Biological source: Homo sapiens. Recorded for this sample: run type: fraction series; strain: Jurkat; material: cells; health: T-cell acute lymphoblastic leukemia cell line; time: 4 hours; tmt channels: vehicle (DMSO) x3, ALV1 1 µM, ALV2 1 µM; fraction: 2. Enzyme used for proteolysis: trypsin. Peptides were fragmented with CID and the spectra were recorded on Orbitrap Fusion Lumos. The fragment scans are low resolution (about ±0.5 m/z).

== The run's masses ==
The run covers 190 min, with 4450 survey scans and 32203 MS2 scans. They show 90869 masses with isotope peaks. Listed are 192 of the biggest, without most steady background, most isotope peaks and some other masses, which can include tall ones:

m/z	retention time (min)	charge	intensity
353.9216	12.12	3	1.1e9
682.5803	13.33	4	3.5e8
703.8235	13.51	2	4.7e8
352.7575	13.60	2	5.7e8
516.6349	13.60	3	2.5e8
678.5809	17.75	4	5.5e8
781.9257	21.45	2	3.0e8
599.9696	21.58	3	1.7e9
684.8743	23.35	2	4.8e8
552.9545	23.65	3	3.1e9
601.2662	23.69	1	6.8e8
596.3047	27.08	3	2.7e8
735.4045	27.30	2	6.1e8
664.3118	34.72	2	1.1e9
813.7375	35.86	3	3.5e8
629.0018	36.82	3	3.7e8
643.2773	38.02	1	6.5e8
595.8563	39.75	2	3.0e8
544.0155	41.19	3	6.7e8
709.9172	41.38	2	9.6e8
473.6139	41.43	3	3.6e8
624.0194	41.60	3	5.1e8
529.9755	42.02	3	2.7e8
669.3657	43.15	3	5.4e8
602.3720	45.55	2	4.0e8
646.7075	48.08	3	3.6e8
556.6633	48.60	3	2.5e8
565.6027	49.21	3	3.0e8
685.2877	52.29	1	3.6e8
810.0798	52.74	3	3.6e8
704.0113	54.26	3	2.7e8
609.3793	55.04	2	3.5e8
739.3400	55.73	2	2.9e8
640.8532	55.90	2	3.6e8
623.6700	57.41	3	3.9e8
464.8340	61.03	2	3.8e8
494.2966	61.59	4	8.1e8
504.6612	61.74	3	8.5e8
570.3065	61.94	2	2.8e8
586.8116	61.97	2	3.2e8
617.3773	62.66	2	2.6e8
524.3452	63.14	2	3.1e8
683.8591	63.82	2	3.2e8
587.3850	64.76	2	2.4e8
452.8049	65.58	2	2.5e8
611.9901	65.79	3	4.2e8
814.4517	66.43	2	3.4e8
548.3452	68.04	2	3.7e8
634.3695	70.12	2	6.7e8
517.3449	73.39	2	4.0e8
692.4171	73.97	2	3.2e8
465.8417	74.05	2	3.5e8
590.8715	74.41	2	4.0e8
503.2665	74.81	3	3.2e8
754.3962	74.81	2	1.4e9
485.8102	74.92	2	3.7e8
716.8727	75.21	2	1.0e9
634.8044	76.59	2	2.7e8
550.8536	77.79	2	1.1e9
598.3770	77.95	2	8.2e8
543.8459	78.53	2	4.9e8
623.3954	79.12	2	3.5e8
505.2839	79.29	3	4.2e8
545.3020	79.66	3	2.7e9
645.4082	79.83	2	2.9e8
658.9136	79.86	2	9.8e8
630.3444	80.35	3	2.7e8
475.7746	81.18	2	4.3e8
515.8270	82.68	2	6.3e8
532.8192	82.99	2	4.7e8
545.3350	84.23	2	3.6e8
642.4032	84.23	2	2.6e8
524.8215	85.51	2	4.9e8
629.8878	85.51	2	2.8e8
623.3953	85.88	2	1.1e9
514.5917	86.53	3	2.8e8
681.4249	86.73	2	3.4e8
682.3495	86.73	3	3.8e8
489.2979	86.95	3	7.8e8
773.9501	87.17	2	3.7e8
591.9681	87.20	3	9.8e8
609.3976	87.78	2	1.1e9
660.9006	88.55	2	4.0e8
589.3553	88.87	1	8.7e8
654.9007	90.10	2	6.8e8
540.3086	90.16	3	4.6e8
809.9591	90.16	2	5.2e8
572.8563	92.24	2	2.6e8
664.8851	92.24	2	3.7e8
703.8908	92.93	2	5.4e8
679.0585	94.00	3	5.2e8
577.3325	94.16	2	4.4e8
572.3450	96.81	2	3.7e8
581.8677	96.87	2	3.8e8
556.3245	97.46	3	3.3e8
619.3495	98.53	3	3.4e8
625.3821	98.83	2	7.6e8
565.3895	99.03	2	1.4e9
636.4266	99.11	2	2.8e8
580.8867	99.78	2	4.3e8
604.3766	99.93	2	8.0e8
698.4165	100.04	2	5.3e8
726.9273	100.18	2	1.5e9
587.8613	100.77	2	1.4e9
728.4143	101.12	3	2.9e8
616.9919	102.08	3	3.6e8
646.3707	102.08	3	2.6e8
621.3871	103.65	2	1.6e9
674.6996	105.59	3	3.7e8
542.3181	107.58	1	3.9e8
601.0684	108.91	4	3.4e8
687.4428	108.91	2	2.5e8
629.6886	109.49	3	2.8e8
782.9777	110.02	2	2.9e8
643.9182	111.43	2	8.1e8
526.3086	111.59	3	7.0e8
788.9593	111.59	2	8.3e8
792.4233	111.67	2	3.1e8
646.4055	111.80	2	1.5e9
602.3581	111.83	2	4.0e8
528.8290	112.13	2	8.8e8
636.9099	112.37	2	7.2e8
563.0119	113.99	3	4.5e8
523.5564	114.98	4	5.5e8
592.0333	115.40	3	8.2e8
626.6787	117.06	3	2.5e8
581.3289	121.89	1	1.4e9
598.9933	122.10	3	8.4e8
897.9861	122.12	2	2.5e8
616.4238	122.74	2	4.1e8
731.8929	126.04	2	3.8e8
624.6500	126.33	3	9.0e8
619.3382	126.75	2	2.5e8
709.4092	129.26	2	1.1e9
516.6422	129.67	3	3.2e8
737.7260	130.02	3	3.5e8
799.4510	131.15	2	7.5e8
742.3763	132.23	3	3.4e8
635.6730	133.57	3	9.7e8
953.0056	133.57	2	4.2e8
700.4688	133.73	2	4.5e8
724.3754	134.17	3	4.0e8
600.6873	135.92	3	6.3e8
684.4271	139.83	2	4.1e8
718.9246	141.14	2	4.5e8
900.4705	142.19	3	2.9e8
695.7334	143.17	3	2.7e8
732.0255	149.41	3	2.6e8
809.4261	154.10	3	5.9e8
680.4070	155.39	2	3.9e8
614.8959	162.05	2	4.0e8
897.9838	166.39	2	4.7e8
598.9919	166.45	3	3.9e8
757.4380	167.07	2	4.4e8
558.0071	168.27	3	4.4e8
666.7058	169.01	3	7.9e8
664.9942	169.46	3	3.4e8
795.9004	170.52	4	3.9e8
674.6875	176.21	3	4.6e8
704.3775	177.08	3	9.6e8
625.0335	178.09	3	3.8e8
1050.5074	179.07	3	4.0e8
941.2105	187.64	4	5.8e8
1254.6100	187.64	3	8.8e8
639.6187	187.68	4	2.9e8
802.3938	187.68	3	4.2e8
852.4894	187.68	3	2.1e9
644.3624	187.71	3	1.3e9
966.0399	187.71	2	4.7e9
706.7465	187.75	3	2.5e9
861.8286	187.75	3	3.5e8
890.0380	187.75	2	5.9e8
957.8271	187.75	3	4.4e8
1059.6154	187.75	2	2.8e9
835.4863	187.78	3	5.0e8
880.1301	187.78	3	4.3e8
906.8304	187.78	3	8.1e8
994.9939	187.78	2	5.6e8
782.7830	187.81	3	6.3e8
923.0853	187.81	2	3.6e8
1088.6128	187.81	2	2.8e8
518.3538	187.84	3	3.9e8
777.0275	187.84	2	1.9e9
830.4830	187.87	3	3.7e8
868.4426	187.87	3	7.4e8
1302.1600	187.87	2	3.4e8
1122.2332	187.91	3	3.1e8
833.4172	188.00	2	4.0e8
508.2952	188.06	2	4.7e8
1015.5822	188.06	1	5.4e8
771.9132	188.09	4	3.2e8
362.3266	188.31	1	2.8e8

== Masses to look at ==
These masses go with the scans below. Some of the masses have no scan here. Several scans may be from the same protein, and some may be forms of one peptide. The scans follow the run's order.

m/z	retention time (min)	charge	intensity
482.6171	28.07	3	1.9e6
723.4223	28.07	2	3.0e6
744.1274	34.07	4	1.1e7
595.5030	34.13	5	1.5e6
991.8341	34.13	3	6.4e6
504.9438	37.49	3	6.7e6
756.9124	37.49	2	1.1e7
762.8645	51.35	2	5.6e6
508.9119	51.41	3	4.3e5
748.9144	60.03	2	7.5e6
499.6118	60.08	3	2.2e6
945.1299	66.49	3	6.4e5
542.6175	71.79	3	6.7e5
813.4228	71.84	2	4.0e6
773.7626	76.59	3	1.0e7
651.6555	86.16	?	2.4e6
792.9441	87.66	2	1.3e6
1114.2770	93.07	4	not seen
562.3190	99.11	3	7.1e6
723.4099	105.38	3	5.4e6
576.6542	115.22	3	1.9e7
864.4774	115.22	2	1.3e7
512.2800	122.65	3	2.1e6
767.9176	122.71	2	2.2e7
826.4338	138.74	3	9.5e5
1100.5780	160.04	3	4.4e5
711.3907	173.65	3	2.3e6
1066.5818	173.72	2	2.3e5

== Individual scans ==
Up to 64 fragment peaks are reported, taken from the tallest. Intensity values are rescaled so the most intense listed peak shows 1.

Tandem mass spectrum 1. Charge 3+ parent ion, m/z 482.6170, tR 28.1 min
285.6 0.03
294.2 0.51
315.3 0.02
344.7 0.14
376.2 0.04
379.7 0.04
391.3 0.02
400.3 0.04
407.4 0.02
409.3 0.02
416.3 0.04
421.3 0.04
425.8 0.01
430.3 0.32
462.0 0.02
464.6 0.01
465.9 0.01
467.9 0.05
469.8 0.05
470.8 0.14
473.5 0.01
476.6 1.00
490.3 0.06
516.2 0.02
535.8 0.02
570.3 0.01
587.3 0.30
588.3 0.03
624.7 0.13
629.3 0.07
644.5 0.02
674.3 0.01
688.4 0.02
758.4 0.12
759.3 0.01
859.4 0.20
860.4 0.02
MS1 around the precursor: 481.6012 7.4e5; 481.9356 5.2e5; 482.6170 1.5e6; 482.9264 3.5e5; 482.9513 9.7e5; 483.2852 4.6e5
Fragment matches: y1 +K(tmt) at 376.2 | y2 +N at 490.3 | y3 +P at 587.3 | y3^2 at 294.2 | y4 +T at 688.4 | y4^2 at 344.7 | y5^2 +E at 409.3 | b4 at 629.3 | b5 +E at 758.4 | b5^2 at 379.7 | b6 +T at 859.4 | b6^2 at 430.3 | y5-H2O^2 at 400.3 | b6-H2O^2 at 421.3 | b7-H2O^2 at 469.8 | p-H2O^3 at 476.6 | y3 iso1 at 588.3 | b5 iso1 at 759.3 | b6 iso1 at 860.4
Hits:
1. (tmt)-QTGIETPNK(tmt): 99%
From: Nuclear pore complex protein Nup153 (NUP153, P49790)

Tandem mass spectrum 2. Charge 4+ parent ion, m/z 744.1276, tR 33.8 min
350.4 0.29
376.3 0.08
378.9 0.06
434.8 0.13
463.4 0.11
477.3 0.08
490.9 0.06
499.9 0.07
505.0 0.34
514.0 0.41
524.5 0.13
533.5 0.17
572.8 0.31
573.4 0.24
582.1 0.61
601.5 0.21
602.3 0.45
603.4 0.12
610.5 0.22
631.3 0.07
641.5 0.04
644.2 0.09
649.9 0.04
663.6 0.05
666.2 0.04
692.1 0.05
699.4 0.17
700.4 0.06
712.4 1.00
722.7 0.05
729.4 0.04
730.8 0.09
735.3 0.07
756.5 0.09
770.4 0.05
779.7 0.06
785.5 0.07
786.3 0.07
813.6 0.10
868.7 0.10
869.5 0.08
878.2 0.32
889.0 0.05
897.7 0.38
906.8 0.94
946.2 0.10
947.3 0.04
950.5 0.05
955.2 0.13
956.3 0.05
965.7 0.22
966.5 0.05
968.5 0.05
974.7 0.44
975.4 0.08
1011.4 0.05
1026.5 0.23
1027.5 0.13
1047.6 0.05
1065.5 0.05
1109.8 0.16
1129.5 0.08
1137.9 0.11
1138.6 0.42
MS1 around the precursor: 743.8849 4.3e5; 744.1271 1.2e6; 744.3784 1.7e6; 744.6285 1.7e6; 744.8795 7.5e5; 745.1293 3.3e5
Fragment matches: y1 +K(tmt) at 376.3 | y3 +PE at 602.3 | y4 +P at 699.4 | y4^2 at 350.4 | y5 +G at 756.5 | y7 +PD at 968.5 | y8 +P at 1065.5 | y8^2 at 533.5 | y10^2 +GP at 610.5 | y15^2 at 897.7 | y17^2 +PG at 974.7 | b6^2 at 434.8 | b7^2 +G at 463.4 | b8 +T at 1026.5 | b8^2 at 514.0 | b11^2 +PGT at 641.5 | b12^2 +T at 692.1 | b14^2 +DQ at 813.6 | b15^2 +E at 878.2 | b16^2 +G at 906.8 | b17^2 +P at 955.2 | b20^2 +PPD at 1109.8 | b21^2 +G at 1137.9 | y7-H2O at 950.5 | y8-H2O at 1047.6 | b17-H2O^2 at 946.2 | y3 iso1 at 603.4 | y4 iso1 at 700.4 | b8 iso1 at 1027.5
Hits:
1. (tmt)-HVTTAEGTPGTTDQEGPPPDGPPEK(tmt): 99%
From: AT-rich interactive domain-containing protein 1A (ARID1A, O14497)

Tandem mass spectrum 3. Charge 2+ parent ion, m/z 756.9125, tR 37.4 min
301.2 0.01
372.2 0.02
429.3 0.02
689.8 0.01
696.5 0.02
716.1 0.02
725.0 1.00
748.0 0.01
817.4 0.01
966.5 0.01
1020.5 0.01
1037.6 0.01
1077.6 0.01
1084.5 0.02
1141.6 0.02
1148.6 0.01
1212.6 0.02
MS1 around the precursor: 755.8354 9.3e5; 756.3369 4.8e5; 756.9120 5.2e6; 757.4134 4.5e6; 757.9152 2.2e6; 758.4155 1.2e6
Fragment matches: y12 at 1141.6 | b1 +(tmt)-A at 301.2 | b2 +A at 372.2 | b3 +G at 429.3 | b10 at 1037.6 | b10-NH3 at 1020.5
Hits:
1. (tmt)-AAGPGLGNVAM(ox)GPR: 90%
From: AT-rich interactive domain-containing protein 1A (ARID1A, O14497)

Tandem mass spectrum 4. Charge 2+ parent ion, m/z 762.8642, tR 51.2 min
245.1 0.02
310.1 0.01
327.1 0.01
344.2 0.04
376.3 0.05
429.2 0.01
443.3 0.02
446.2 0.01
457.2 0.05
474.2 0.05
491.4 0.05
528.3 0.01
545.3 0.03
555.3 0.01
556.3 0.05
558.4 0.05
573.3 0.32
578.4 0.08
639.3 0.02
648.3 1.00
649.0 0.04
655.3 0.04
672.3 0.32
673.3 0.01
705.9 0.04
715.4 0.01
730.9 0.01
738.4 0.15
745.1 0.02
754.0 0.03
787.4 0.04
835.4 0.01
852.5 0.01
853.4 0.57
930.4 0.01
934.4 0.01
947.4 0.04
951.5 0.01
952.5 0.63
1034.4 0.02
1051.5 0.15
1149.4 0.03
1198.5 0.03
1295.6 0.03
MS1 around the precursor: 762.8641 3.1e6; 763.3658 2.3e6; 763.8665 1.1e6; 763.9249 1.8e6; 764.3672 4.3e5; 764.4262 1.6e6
Fragment matches: y1 +K(tmt) at 376.3 | y2 +D at 491.4 | y3 +S at 578.4 | y4 +C(cam) at 738.4 | y5 +D at 853.4 | y6 +V at 952.5 | y7 +V at 1051.5 | y8 +F at 1198.5 | y9 +P at 1295.6 | y9^2 at 648.3 | y10^2 +D at 705.9 | b4 at 474.2 | b5 +V at 573.3 | b6 +V at 672.3 | b7 +D at 787.4 | b8 +C(cam) at 947.4 | b9 +S at 1034.4 | b10 +D at 1149.4 | y5-H2O at 835.4 | y9-H2O^2 at 639.3 | b3-NH3 at 310.1 | b4-NH3 at 457.2 | b5-NH3 at 556.3 | b6-NH3 at 655.3 | b8-NH3 at 930.4 | a5 at 545.3 | p-H2O^2 at 754.0 | b6 iso1 at 673.3
Hits:
1. NDPFVVDC(cam)SDK(tmt): 99%
From: AT-rich interactive domain-containing protein 1A (ARID1A, O14497)

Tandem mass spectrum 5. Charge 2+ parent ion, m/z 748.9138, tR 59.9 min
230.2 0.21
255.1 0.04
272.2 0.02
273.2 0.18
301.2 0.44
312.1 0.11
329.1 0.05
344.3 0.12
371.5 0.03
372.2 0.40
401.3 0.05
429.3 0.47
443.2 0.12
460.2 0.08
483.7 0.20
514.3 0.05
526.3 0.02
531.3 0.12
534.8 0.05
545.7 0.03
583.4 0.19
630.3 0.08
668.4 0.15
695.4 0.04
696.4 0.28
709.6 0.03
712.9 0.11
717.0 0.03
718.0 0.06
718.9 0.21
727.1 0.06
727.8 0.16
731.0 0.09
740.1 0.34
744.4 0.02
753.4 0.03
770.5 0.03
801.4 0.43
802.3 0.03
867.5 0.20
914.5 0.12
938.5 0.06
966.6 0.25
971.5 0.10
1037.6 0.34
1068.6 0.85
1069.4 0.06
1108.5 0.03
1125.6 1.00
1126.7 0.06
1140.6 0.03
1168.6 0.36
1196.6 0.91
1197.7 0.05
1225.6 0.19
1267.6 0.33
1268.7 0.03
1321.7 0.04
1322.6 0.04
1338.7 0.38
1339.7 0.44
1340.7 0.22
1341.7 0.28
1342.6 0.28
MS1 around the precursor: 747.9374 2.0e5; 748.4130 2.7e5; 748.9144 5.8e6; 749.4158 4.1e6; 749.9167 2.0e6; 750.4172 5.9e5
Compared with scan 3, the neutral mass is about 16.00 Da lighter. The peaks in common include that scan's b1, b2, b3 and b10. Shifted by that mass: scan 3's y12 to 1125.6.
Fragment matches: y2 +PR at 272.2 | y3 +G at 329.1 | y4 +M at 460.2 | y5 +A at 531.3 | y6 +V at 630.3 | y7 +N at 744.4 | y8 +G at 801.4 | y9 +L at 914.5 | y10 +G at 971.5 | y11 +P at 1068.6 | y11^2 at 534.8 | y12 +G at 1125.6 | y13 +A at 1196.6 | b1 +(tmt)-A at 301.2 | b2 +A at 372.2 | b3 +G at 429.3 | b4 +P at 526.3 | b5 +G at 583.4 | b6 +L at 696.4 | b7 +G at 753.4 | b8 +N at 867.5 | b9 +V at 966.6 | b10 +A at 1037.6 | b11 +M at 1168.6 | b12 +G at 1225.6 | y2-NH3 at 255.1 | y3-NH3 at 312.1 | y4-NH3 at 443.2 | y5-NH3 at 514.3 | y12-NH3 at 1108.5 | a1 at 273.2 | a2 at 344.3 | a3 at 401.3 | a6 at 668.4 | a9 at 938.5 | a11 at 1140.6 | p-H2O^2 at 740.1 | y8 iso1 at 802.3 | y11 iso1 at 1069.4 | y12 iso1 at 1126.7
Hits:
1. (tmt)-AAGPGLGNVAMGPR: 99%
From: AT-rich interactive domain-containing protein 1A (ARID1A, O14497)

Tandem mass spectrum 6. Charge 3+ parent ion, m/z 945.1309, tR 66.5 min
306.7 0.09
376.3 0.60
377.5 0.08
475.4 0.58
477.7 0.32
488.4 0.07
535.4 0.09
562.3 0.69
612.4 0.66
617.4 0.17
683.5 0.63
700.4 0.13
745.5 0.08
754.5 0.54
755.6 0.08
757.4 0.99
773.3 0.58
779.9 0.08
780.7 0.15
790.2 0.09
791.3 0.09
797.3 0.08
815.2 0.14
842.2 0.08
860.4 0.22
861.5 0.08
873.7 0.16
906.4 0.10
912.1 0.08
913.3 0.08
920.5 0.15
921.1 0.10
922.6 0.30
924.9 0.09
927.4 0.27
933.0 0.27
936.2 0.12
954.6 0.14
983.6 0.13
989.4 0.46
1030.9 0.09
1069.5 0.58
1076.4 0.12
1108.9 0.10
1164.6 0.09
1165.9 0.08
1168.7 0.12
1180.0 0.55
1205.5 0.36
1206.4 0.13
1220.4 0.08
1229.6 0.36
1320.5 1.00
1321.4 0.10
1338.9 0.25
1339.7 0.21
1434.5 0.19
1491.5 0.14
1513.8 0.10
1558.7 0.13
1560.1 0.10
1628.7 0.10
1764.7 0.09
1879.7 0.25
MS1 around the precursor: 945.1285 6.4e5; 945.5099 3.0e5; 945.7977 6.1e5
Fragment matches: y1 +K(tmt) at 376.3 | y2 +V at 475.4 | y3 +H at 612.4 | y3^2 at 306.7 | y4 +A at 683.5 | y5 +A at 754.5 | y7 +SL at 954.6 | y7^2 at 477.7 | y8 +D at 1069.5 | y8^2 at 535.4 | y9 +V at 1168.7 | y12^2 +GSS at 700.4 | y14 +GG at 1513.8 | y14^2 at 757.4 | y15^2 +D at 815.2 | y17^2 +SE at 922.6 | y19^2 +SE at 1030.9 | y21^2 +GV at 1108.9 | b2 +(tmt)-EE at 488.4 | b3 +E at 617.4 | b5 +GV at 773.3 | b6 +S at 860.4 | b7 +E at 989.4 | b9 +SE at 1205.5 | b10 +D at 1320.5 | b12 +GG at 1434.5 | b13 +G at 1491.5 | b14^2 +S at 790.2 | b16 +SV at 1764.7 | b17 +D at 1879.7 | b22^2 at 1180.0 | b23^2 +V at 1229.6 | y22-H2O^2 at 1164.6 | b14-H2O^2 at 780.7 | b16-H2O^2 at 873.7 | b23-H2O^2 at 1220.4 | b8 or b20^2 at 1076.4 | y5 iso1 at 755.6 | b6 iso1 at 861.5 | b9 iso1 at 1206.4 | b10 iso1 at 1321.4
Hits:
1. (tmt)-EEEGVSESEDGGGSSVDSLAAHVK(tmt): 99%
From: Centrosome-associated protein ALMS1 (ALMS1, Q8TCU4)

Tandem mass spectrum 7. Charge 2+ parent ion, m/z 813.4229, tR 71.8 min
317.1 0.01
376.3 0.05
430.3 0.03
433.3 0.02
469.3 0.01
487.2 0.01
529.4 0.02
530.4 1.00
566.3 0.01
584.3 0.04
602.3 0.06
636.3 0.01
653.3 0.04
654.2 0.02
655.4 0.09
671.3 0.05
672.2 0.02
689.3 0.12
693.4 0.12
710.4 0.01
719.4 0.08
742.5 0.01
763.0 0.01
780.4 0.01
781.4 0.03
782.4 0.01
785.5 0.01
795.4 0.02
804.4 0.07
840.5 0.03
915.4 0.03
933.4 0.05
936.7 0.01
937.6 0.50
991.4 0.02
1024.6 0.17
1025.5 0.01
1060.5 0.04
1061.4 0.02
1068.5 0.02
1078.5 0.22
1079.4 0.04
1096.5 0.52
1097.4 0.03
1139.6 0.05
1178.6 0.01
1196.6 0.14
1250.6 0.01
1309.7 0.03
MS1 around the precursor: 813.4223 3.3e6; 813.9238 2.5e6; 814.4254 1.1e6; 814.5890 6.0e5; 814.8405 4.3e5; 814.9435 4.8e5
Fragment matches: y1 +K(tmt) at 376.3 | y2 +G at 433.3 | y3 +P at 530.4 | y4 +Y at 693.4 | y5 +F at 840.5 | y6 +P at 937.6 | y7 +S at 1024.6 | y8 +D at 1139.6 | y9 +G at 1196.6 | y10 +L at 1309.7 | y10^2 at 655.4 | y11^2 +Q at 719.4 | b3 +TSQ at 317.1 | b4 +L at 430.3 | b5 +G at 487.2 | b6 +D at 602.3 | b7 +S at 689.3 | b9 +PF at 933.4 | b10 +Y at 1096.5 | b12 +PG at 1250.6 | y9-H2O at 1178.6 | b6-H2O at 584.3 | b7-H2O at 671.3 | b9-H2O at 915.4 | b10-H2O at 1078.5 | a10 at 1068.5 | p-H2O^2 at 804.4 | y7 iso1 at 1025.5 | b10 iso1 at 1097.4
Hits:
1. TSQLGDSPFYPGK(tmt): 99%
From: Nuclear pore complex protein Nup153 (NUP153, P49790)

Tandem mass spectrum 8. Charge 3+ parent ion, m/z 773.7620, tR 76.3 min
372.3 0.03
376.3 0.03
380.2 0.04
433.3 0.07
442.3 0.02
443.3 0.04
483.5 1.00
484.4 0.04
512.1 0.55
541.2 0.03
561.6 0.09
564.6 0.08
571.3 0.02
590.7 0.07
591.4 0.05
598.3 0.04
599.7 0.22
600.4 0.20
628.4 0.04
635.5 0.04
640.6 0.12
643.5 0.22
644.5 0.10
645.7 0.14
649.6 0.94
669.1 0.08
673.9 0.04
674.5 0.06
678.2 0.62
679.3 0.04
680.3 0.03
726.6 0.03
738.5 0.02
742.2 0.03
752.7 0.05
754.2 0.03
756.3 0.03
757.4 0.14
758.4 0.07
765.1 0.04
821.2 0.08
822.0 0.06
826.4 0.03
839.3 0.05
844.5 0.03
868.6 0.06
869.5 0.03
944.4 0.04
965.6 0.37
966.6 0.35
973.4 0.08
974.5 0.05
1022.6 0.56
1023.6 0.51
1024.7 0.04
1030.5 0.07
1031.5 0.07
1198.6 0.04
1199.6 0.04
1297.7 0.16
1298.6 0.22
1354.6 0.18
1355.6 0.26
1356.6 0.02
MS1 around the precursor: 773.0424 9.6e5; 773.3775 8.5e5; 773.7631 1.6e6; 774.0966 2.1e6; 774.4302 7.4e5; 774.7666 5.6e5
Fragment matches: y1 +K(tmt) at 376.3 | y2 +G at 433.3 | y4 +PL at 643.5 | y6 +PQ at 868.6 | y7 +P at 965.6 | y7^2 at 483.5 | y8 +G at 1022.6 | y8^2 at 512.1 | y9^2 +V at 561.6 | y11^2 +PA at 645.7 | y12^2 +G at 673.9 | y13^2 +E at 738.5 | b2 +(tmt)-AA at 372.3 | b3 +A at 443.3 | b5 +GQ at 628.4 | b6 +E at 757.4 | b7 +S at 844.5 | b8 +E at 973.4 | b9 +G at 1030.5 | b11 +PA at 1198.6 | b11^2 at 599.7 | b12 +V at 1297.7 | b12^2 at 649.6 | b13 +G at 1354.6 | b13^2 at 678.2 | b7-H2O at 826.4 | b12-H2O^2 at 640.6 | b13-H2O^2 at 669.1 | y4 iso1 at 644.5 | b6 iso1 at 758.4 | y6 iso1 at 869.5 | b11 iso1 at 1199.6
Hits:
1. (tmt)-AAAGQESEGPAVGPPQPLGK(tmt): 99%
From: AT-rich interactive domain-containing protein 1A (ARID1A, O14497)

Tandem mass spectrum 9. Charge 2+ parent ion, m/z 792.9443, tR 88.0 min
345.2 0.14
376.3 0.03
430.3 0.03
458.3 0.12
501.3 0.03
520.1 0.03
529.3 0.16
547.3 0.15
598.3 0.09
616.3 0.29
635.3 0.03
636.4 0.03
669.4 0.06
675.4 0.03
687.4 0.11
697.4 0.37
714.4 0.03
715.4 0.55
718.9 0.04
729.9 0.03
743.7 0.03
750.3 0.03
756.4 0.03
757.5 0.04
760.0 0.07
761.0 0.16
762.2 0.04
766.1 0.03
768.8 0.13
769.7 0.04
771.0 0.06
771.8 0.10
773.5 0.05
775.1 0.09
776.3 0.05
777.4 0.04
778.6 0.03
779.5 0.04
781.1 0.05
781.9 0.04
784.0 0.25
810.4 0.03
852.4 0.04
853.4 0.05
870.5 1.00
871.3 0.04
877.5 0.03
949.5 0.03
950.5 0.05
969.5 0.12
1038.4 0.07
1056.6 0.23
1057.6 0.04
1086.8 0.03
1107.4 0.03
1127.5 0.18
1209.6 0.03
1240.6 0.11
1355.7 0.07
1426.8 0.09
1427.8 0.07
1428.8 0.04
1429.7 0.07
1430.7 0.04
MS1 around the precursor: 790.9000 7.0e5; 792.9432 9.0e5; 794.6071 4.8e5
Fragment matches: y5 at 547.3 | y7 +PE at 773.5 | y8 +P at 870.5 | y9 +V at 969.5 | y10 +S at 1056.6 | y11 +A at 1127.5 | y12 +L at 1240.6 | b1 +(tmt)-D at 345.2 | b2 +L at 458.3 | b3 +A at 529.3 | b4 +S at 616.3 | b5 +V at 715.4 | y7-NH3 at 756.4 | y8-H2O at 852.4 | y8-NH3 at 853.4 | b4-H2O at 598.3 | b5-H2O at 697.4 | a2 at 430.3 | a3 at 501.3 | a5 at 687.4 | p-H2O^2 at 784.0 | y8 iso1 at 871.3 | y10 iso1 at 1057.6
Hits:
1. (tmt)-DLASVPPELTASR: 99%
From: Segment polarity protein dishevelled homolog DVL-3 (DVL3, Q92997)

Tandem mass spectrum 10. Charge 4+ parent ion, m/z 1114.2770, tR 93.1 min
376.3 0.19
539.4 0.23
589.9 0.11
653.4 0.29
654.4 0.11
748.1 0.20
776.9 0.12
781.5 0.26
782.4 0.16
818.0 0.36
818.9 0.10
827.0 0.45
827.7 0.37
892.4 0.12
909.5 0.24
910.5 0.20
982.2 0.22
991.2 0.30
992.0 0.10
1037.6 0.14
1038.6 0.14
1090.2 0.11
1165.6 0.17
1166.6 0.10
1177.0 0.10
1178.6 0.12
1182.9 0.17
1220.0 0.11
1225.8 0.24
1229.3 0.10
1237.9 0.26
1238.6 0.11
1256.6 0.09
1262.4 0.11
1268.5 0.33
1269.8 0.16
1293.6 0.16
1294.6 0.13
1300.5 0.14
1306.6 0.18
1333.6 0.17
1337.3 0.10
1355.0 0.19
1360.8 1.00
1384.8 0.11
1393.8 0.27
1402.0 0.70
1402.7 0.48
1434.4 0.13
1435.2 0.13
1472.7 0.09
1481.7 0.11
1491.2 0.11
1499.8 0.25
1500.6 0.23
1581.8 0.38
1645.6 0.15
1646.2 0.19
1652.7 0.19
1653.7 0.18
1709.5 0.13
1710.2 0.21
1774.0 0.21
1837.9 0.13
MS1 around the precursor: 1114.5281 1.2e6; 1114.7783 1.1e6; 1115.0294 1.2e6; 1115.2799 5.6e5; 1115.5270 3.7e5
Fragment matches: y1 +K(tmt) at 376.3 | y2 +Y at 539.4 | y3 +N at 653.4 | y4 +Q at 781.5 | y5 +Q at 909.5 | y6 +Q at 1037.6 | y7 +Q at 1165.6 | y8 +Q at 1293.6 | y18^2 at 1237.9 | y22^2 at 1402.0 | b8 at 1178.6 | b8^2 at 589.9 | b11^2 +STQ at 748.1 | b13 +GT at 1652.7 | b13^2 at 827.0 | b17^2 at 991.2 | b23^2 at 1333.6 | b25^2 +TT at 1434.4 | b26^2 +M at 1499.8 | b28^2 +YQ at 1645.6 | b29^2 +Q at 1709.5 | b13-H2O^2 at 818.0 | b17-H2O^2 at 982.2 | b26-NH3^2 or b26-H2O^2 at 1491.2 | y3 iso1 at 654.4 | y4 iso1 at 782.4 | y7 iso1 at 1166.6 | y8 iso1 at 1294.6 | b13 iso1 at 1653.7
Hits:
1. (tmt)-HDSYGNQFSTQGTPSGSPFPSQQTTMYQQQQQNYK(tmt): 90%
From: AT-rich interactive domain-containing protein 1A (ARID1A, O14497)

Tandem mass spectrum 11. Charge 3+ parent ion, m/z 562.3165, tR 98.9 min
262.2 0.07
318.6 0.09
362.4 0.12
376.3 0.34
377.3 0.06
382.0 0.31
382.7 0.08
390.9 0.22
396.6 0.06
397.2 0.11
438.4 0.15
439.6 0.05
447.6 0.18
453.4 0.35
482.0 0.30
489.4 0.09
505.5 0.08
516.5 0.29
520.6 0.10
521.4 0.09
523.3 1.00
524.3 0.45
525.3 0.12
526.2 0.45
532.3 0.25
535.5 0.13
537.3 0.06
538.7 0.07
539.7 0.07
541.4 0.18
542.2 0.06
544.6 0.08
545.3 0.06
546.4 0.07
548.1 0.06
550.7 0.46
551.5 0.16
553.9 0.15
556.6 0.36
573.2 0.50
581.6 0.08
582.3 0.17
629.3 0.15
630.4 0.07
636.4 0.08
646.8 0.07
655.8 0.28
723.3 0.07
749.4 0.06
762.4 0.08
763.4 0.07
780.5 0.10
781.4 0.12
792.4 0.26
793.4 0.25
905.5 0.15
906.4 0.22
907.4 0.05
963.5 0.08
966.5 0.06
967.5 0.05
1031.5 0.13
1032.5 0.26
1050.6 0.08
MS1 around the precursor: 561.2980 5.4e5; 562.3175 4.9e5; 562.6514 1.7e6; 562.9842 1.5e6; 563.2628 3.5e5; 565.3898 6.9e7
Fragment matches: y1 +K(tmt) at 376.3 | y2 +M(ox) at 523.3 | y2^2 at 262.2 | y3 +I at 636.4 | y4 +S at 723.3 | y4^2 at 362.4 | y5 +G at 780.5 | y5^2 at 390.9 | y6^2 +I at 447.6 | b5 at 629.3 | b6 +Y at 792.4 | b7 +I at 905.5 | b7^2 at 453.4 | b8^2 +G at 482.0 | y5-H2O at 762.4 | y6-H2O^2 at 438.4 | b9-H2O at 1031.5 | p-H2O^3 at 556.6 | y1 iso1 at 377.3 | y2 iso1 at 524.3 | b5 iso1 at 630.4
Hits:
1. (tmt)-GDGGIYIGSIM(ox)K(tmt): 99%
From: Segment polarity protein dishevelled homolog DVL-3 (DVL3, Q92997) (or a close relative)

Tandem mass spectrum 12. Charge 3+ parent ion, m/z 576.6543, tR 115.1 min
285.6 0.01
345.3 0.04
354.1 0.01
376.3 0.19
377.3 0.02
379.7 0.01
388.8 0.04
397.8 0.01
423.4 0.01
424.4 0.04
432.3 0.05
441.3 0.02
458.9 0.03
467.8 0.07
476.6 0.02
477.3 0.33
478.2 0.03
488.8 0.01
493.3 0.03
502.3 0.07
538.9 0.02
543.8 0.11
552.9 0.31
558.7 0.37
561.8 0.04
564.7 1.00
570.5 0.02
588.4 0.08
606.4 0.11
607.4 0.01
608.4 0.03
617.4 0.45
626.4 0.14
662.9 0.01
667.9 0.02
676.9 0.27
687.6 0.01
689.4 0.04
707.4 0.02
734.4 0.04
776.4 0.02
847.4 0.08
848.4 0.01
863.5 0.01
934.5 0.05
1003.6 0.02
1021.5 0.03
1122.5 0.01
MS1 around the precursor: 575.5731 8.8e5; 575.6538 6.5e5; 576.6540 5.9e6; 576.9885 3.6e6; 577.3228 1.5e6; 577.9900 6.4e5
Fragment matches: y1 +K(tmt) at 376.3 | y2 +T at 477.3 | y3 +E at 606.4 | y4 +T at 707.4 | y6^2 +SS at 441.3 | b4 at 734.4 | b5 +I at 847.4 | b5^2 at 424.4 | b6 +S at 934.5 | b6^2 at 467.8 | b7 +S at 1021.5 | b8 +T at 1122.5 | b8^2 at 561.8 | b9^2 +E at 626.4 | y3-H2O at 588.4 | y4-H2O at 689.4 | y5-H2O^2 at 388.8 | y6-H2O^2 at 432.3 | b6-H2O^2 at 458.9 | b7-H2O^2 at 502.3 | b8-H2O^2 at 552.9 | b9-H2O^2 at 617.4 | y2 iso1 at 478.2 | y3 iso1 at 607.4 | b5 iso1 at 848.4
Hits:
1. (tmt)-FLDEISSTETK(tmt): 99%
From: Ras GTPase-activating protein 2 (RASA2, Q15283)

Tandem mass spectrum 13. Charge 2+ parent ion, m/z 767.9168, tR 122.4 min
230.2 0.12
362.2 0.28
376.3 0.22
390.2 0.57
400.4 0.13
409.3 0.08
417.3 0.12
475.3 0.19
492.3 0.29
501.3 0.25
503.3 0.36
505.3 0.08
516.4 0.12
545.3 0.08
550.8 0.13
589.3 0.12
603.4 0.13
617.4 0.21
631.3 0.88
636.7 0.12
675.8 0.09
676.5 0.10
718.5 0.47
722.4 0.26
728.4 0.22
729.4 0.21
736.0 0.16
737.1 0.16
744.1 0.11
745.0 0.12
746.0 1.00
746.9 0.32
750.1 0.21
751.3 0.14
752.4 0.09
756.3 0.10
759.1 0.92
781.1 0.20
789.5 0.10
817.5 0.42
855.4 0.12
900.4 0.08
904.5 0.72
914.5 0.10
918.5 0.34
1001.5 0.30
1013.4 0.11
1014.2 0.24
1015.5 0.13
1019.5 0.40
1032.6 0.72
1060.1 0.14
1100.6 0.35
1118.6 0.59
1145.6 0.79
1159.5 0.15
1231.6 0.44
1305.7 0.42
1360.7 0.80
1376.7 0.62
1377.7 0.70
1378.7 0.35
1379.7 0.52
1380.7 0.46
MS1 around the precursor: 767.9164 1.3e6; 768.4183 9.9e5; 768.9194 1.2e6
Fragment matches: y3 +IER at 417.3 | y4 +V at 516.4 | y5 +T at 617.4 | y6 +T at 718.5 | y7 +W at 904.5 | y8 +Q at 1032.6 | y9 +L at 1145.6 | b1 +(tmt)-C(cam) at 390.2 | b2 +L at 503.3 | b3 +Q at 631.3 | b4 +W at 817.5 | b5 +T at 918.5 | b6 +T at 1019.5 | b7 +V at 1118.6 | b8 +I at 1231.6 | b9 +E at 1360.7 | b5-H2O at 900.4 | b6-H2O at 1001.5 | b7-H2O at 1100.6 | a1 at 362.2 | a2 at 475.3 | a3 at 603.4 | a4 at 789.5 | p-H2O^2 at 759.1
Hits:
1. (tmt)-C(cam)LQWTTVIER: 99%
From: RAC-alpha serine/threonine-protein kinase (AKT1, P31749) (or a close relative)

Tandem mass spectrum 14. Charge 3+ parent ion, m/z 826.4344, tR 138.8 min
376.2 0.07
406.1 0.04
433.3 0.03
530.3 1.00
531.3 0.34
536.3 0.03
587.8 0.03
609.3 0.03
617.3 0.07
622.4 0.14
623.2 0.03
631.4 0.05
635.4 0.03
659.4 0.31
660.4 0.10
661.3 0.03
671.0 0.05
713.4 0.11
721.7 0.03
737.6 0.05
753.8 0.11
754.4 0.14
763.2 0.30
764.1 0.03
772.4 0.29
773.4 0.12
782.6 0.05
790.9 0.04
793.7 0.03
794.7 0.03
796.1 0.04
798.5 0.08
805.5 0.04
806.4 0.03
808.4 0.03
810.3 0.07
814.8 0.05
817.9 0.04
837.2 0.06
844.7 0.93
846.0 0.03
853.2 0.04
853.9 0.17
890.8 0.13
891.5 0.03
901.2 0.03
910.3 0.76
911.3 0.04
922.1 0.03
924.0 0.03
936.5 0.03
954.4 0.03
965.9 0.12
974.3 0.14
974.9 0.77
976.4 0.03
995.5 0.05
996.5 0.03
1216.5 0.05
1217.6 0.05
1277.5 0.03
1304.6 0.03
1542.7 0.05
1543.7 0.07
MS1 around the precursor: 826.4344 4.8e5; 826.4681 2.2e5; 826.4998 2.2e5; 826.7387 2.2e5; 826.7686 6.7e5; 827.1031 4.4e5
Fragment matches: y1 +K(tmt) at 376.2 | y2 +G at 433.3 | y3 +P at 530.3 | y4 +E at 659.4 | y5 +L at 772.4 | y12^2 at 798.5 | b3 +(tmt)-YQT at 622.4 | b6 +PYL at 995.5 | b9^2 +SEE at 671.0 | b11 +TT at 1542.7 | b12^2 +Y at 853.9 | b13^2 +L at 910.3 | b14^2 +E at 974.9 | y5-H2O at 754.4 | b11-H2O^2 at 763.2 | b12-H2O^2 at 844.7 | b14-H2O^2 or b14-NH3^2 at 965.9 | y3 iso1 at 531.3 | y4 iso1 at 660.4 | y5 iso1 at 773.4 | b6 iso1 at 996.5
Hits:
1. (tmt)-YQTPYLSEETTYLEPGK(tmt): 99%
From: Centrosomal protein of 152 kDa (CEP152, O94986)

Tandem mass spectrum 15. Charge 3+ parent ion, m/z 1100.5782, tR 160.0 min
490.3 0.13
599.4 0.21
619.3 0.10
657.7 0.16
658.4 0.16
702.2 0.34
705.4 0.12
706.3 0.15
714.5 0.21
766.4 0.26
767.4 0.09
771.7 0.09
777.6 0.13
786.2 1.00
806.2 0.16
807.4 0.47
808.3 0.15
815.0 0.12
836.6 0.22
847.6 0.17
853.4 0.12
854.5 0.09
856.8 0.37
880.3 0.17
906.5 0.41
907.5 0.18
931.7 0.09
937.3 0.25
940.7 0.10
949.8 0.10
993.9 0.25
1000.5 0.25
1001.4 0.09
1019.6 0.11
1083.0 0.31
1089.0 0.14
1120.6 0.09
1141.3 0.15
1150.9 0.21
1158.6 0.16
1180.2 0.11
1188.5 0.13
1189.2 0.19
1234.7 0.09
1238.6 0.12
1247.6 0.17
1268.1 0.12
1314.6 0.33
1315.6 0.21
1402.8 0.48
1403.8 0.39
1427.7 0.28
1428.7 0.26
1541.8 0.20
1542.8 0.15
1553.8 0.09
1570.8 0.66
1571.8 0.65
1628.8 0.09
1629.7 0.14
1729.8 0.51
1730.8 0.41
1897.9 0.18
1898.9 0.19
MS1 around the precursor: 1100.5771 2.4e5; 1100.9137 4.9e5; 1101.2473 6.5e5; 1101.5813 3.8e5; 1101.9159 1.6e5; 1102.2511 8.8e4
Fragment matches: y2 +NK(tmt) at 490.3 | y4 +SE at 706.3 | y5 +T at 807.4 | y6 +V at 906.5 | y7 +I at 1019.6 | y8 +T at 1120.6 | y9 +N at 1234.7 | y11 +PA at 1402.8 | y11^2 at 702.2 | y13 +PA at 1570.8 | y13^2 at 786.2 | y14^2 +T at 836.6 | y15^2 +S at 880.3 | y16^2 +N at 937.3 | y17^2 +I at 993.9 | y21^2 at 1150.9 | y23^2 +SF at 1268.1 | b6 at 766.4 | b7 +S at 853.4 | b8 +F at 1000.5 | b10 +GT at 1158.6 | b12 +GV at 1314.6 | b13 +I at 1427.7 | b13^2 at 714.5 | b14 +N at 1541.8 | b14^2 at 771.7 | b15 +S at 1628.8 | b15^2 at 815.0 | b16 +T at 1729.8 | b18 +PA at 1897.9 | b18^2 at 949.8 | b22^2 at 1141.3 | b24^2 +IV at 1247.6 | y13-NH3 at 1553.8 | b16-H2O^2 at 856.8 | b18-H2O^2 at 940.7 | y3 or b5 at 619.3 | b6 iso1 at 767.4 | y5 iso1 at 808.3 | y6 iso1 at 907.5 | b8 iso1 at 1001.4 | b12 iso1 at 1315.6 | y11 iso1 at 1403.8 | b13 iso1 at 1428.7 | b14 iso1 at 1542.8 | y13 iso1 at 1571.8 | b16 iso1 at 1730.8 | b18 iso1 at 1898.9
Hits:
1. (tmt)-SSSAGFSFGTGVINSTPAPANTIVTSENK(tmt): 99%
From: Nuclear pore complex protein Nup153 (NUP153, P49790)

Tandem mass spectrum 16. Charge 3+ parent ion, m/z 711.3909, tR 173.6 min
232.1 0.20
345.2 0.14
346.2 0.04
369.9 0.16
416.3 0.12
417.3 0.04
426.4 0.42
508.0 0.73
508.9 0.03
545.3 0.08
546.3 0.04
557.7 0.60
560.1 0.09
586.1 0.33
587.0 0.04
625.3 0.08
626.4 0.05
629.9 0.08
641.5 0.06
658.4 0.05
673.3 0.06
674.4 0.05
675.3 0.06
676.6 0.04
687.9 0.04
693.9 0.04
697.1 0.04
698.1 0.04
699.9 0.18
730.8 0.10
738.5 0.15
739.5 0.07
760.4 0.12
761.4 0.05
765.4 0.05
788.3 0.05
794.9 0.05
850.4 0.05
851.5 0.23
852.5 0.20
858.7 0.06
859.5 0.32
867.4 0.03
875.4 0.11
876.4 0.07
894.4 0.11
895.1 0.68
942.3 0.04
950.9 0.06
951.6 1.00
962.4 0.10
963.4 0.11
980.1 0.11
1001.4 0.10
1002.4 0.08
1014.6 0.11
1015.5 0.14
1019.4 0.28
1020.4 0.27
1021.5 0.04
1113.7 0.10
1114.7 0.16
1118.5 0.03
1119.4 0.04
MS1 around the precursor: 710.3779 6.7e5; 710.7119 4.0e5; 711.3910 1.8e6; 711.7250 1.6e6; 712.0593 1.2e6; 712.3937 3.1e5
Fragment matches: y2 +GR at 232.1 | y3 +L at 345.2 | y4 +A at 416.3 | y5 +E at 545.3 | y6 +Q at 673.3 | y7 +S at 760.4 | y8 +D at 875.4 | y9 +S at 962.4 | y10 +G at 1019.4 | y11 +V at 1118.5 | y11^2 at 560.1 | y12^2 +Y at 641.5 | b4 at 625.3 | b5 +L at 738.5 | b5^2 at 369.9 | b6 +L at 851.5 | b6^2 at 426.4 | b7 +Y at 1014.6 | b7^2 at 508.0 | b8 +V at 1113.7 | b9^2 +G at 586.1 | b12^2 +SDS at 730.8 | b15^2 +QEA at 894.4 | b16^2 +L at 950.9 | y10-H2O at 1001.4 | y4 iso1 at 417.3 | y5 iso1 at 546.3 | b5 iso1 at 739.5 | y7 iso1 at 761.4 | y8 iso1 at 876.4
Hits:
1. (tmt)-APNILLYVGSDSQEALGR: 99%
From: Biotin--protein ligase (HLCS, P50747)

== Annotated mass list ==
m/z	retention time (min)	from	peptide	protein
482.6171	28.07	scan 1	(tmt)-QTGIETPNK(tmt)	NUP153
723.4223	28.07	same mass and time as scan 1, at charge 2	(tmt)-QTGIETPNK(tmt)	NUP153
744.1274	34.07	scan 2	(tmt)-HVTTAEGTPGTTDQEGPPPDGPPEK(tmt)	ARID1A
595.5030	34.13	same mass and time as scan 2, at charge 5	(tmt)-HVTTAEGTPGTTDQEGPPPDGPPEK(tmt)	ARID1A
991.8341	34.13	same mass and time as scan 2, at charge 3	(tmt)-HVTTAEGTPGTTDQEGPPPDGPPEK(tmt)	ARID1A
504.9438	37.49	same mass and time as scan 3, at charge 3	(tmt)-AAGPGLGNVAM(ox)GPR	ARID1A
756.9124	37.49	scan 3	(tmt)-AAGPGLGNVAM(ox)GPR	ARID1A
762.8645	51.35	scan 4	NDPFVVDC(cam)SDK(tmt)	ARID1A
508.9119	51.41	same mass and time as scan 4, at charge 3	NDPFVVDC(cam)SDK(tmt)	ARID1A
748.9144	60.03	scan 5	(tmt)-AAGPGLGNVAMGPR	ARID1A
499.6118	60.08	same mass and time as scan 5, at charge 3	(tmt)-AAGPGLGNVAMGPR	ARID1A
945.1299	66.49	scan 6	(tmt)-EEEGVSESEDGGGSSVDSLAAHVK(tmt)	ALMS1
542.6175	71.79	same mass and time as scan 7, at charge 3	TSQLGDSPFYPGK(tmt)	NUP153
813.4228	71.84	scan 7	TSQLGDSPFYPGK(tmt)	NUP153
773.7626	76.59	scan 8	(tmt)-AAAGQESEGPAVGPPQPLGK(tmt)	ARID1A
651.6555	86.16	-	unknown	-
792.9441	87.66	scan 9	(tmt)-DLASVPPELTASR	DVL3
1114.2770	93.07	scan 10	(tmt)-HDSYGNQFSTQGTPSGSPFPSQQTTMYQQQQQNYK(tmt)	ARID1A
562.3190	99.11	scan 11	(tmt)-GDGGIYIGSIM(ox)K(tmt)	DVL3 (or a close relative)
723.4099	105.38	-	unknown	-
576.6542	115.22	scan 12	(tmt)-FLDEISSTETK(tmt)	RASA2
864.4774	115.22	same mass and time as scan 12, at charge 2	(tmt)-FLDEISSTETK(tmt)	RASA2
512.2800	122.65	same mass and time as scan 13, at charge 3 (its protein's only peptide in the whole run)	(tmt)-C(cam)LQWTTVIER	AKT1 (or a close relative) (rests on one peptide)
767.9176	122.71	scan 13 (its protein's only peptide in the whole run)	(tmt)-C(cam)LQWTTVIER	AKT1 (or a close relative) (rests on one peptide)
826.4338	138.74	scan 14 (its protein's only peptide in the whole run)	(tmt)-YQTPYLSEETTYLEPGK(tmt)	CEP152 (rests on one peptide)
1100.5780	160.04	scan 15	(tmt)-SSSAGFSFGTGVINSTPAPANTIVTSENK(tmt)	NUP153
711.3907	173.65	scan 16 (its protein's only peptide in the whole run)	(tmt)-APNILLYVGSDSQEALGR	HLCS (rests on one peptide)
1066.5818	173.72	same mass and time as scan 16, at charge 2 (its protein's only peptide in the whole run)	(tmt)-APNILLYVGSDSQEALGR	HLCS (rests on one peptide)

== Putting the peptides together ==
- Scans 1, 7 and 15: 3 peptides of Nuclear pore complex protein Nup153 (NUP153, P49790). These scans cover residues 251-263, 694-702 and 1017-1045 of its 1475 residues.
- Scans 2, 3, 4, 5, 8 and 10: 5 peptides of AT-rich interactive domain-containing protein 1A (ARID1A, O14497). These scans cover residues 52-71, 1263-1276, 1336-1370, 1820-1830 and 1881-1905 of its 2285 residues.
- Scans 9 and 11: 2 peptides of Segment polarity protein dishevelled homolog DVL-3 (DVL3, Q92997). These scans cover residues 272-283 and 686-698 of its 716 residues. 1 of the peptides could also come from a close relative.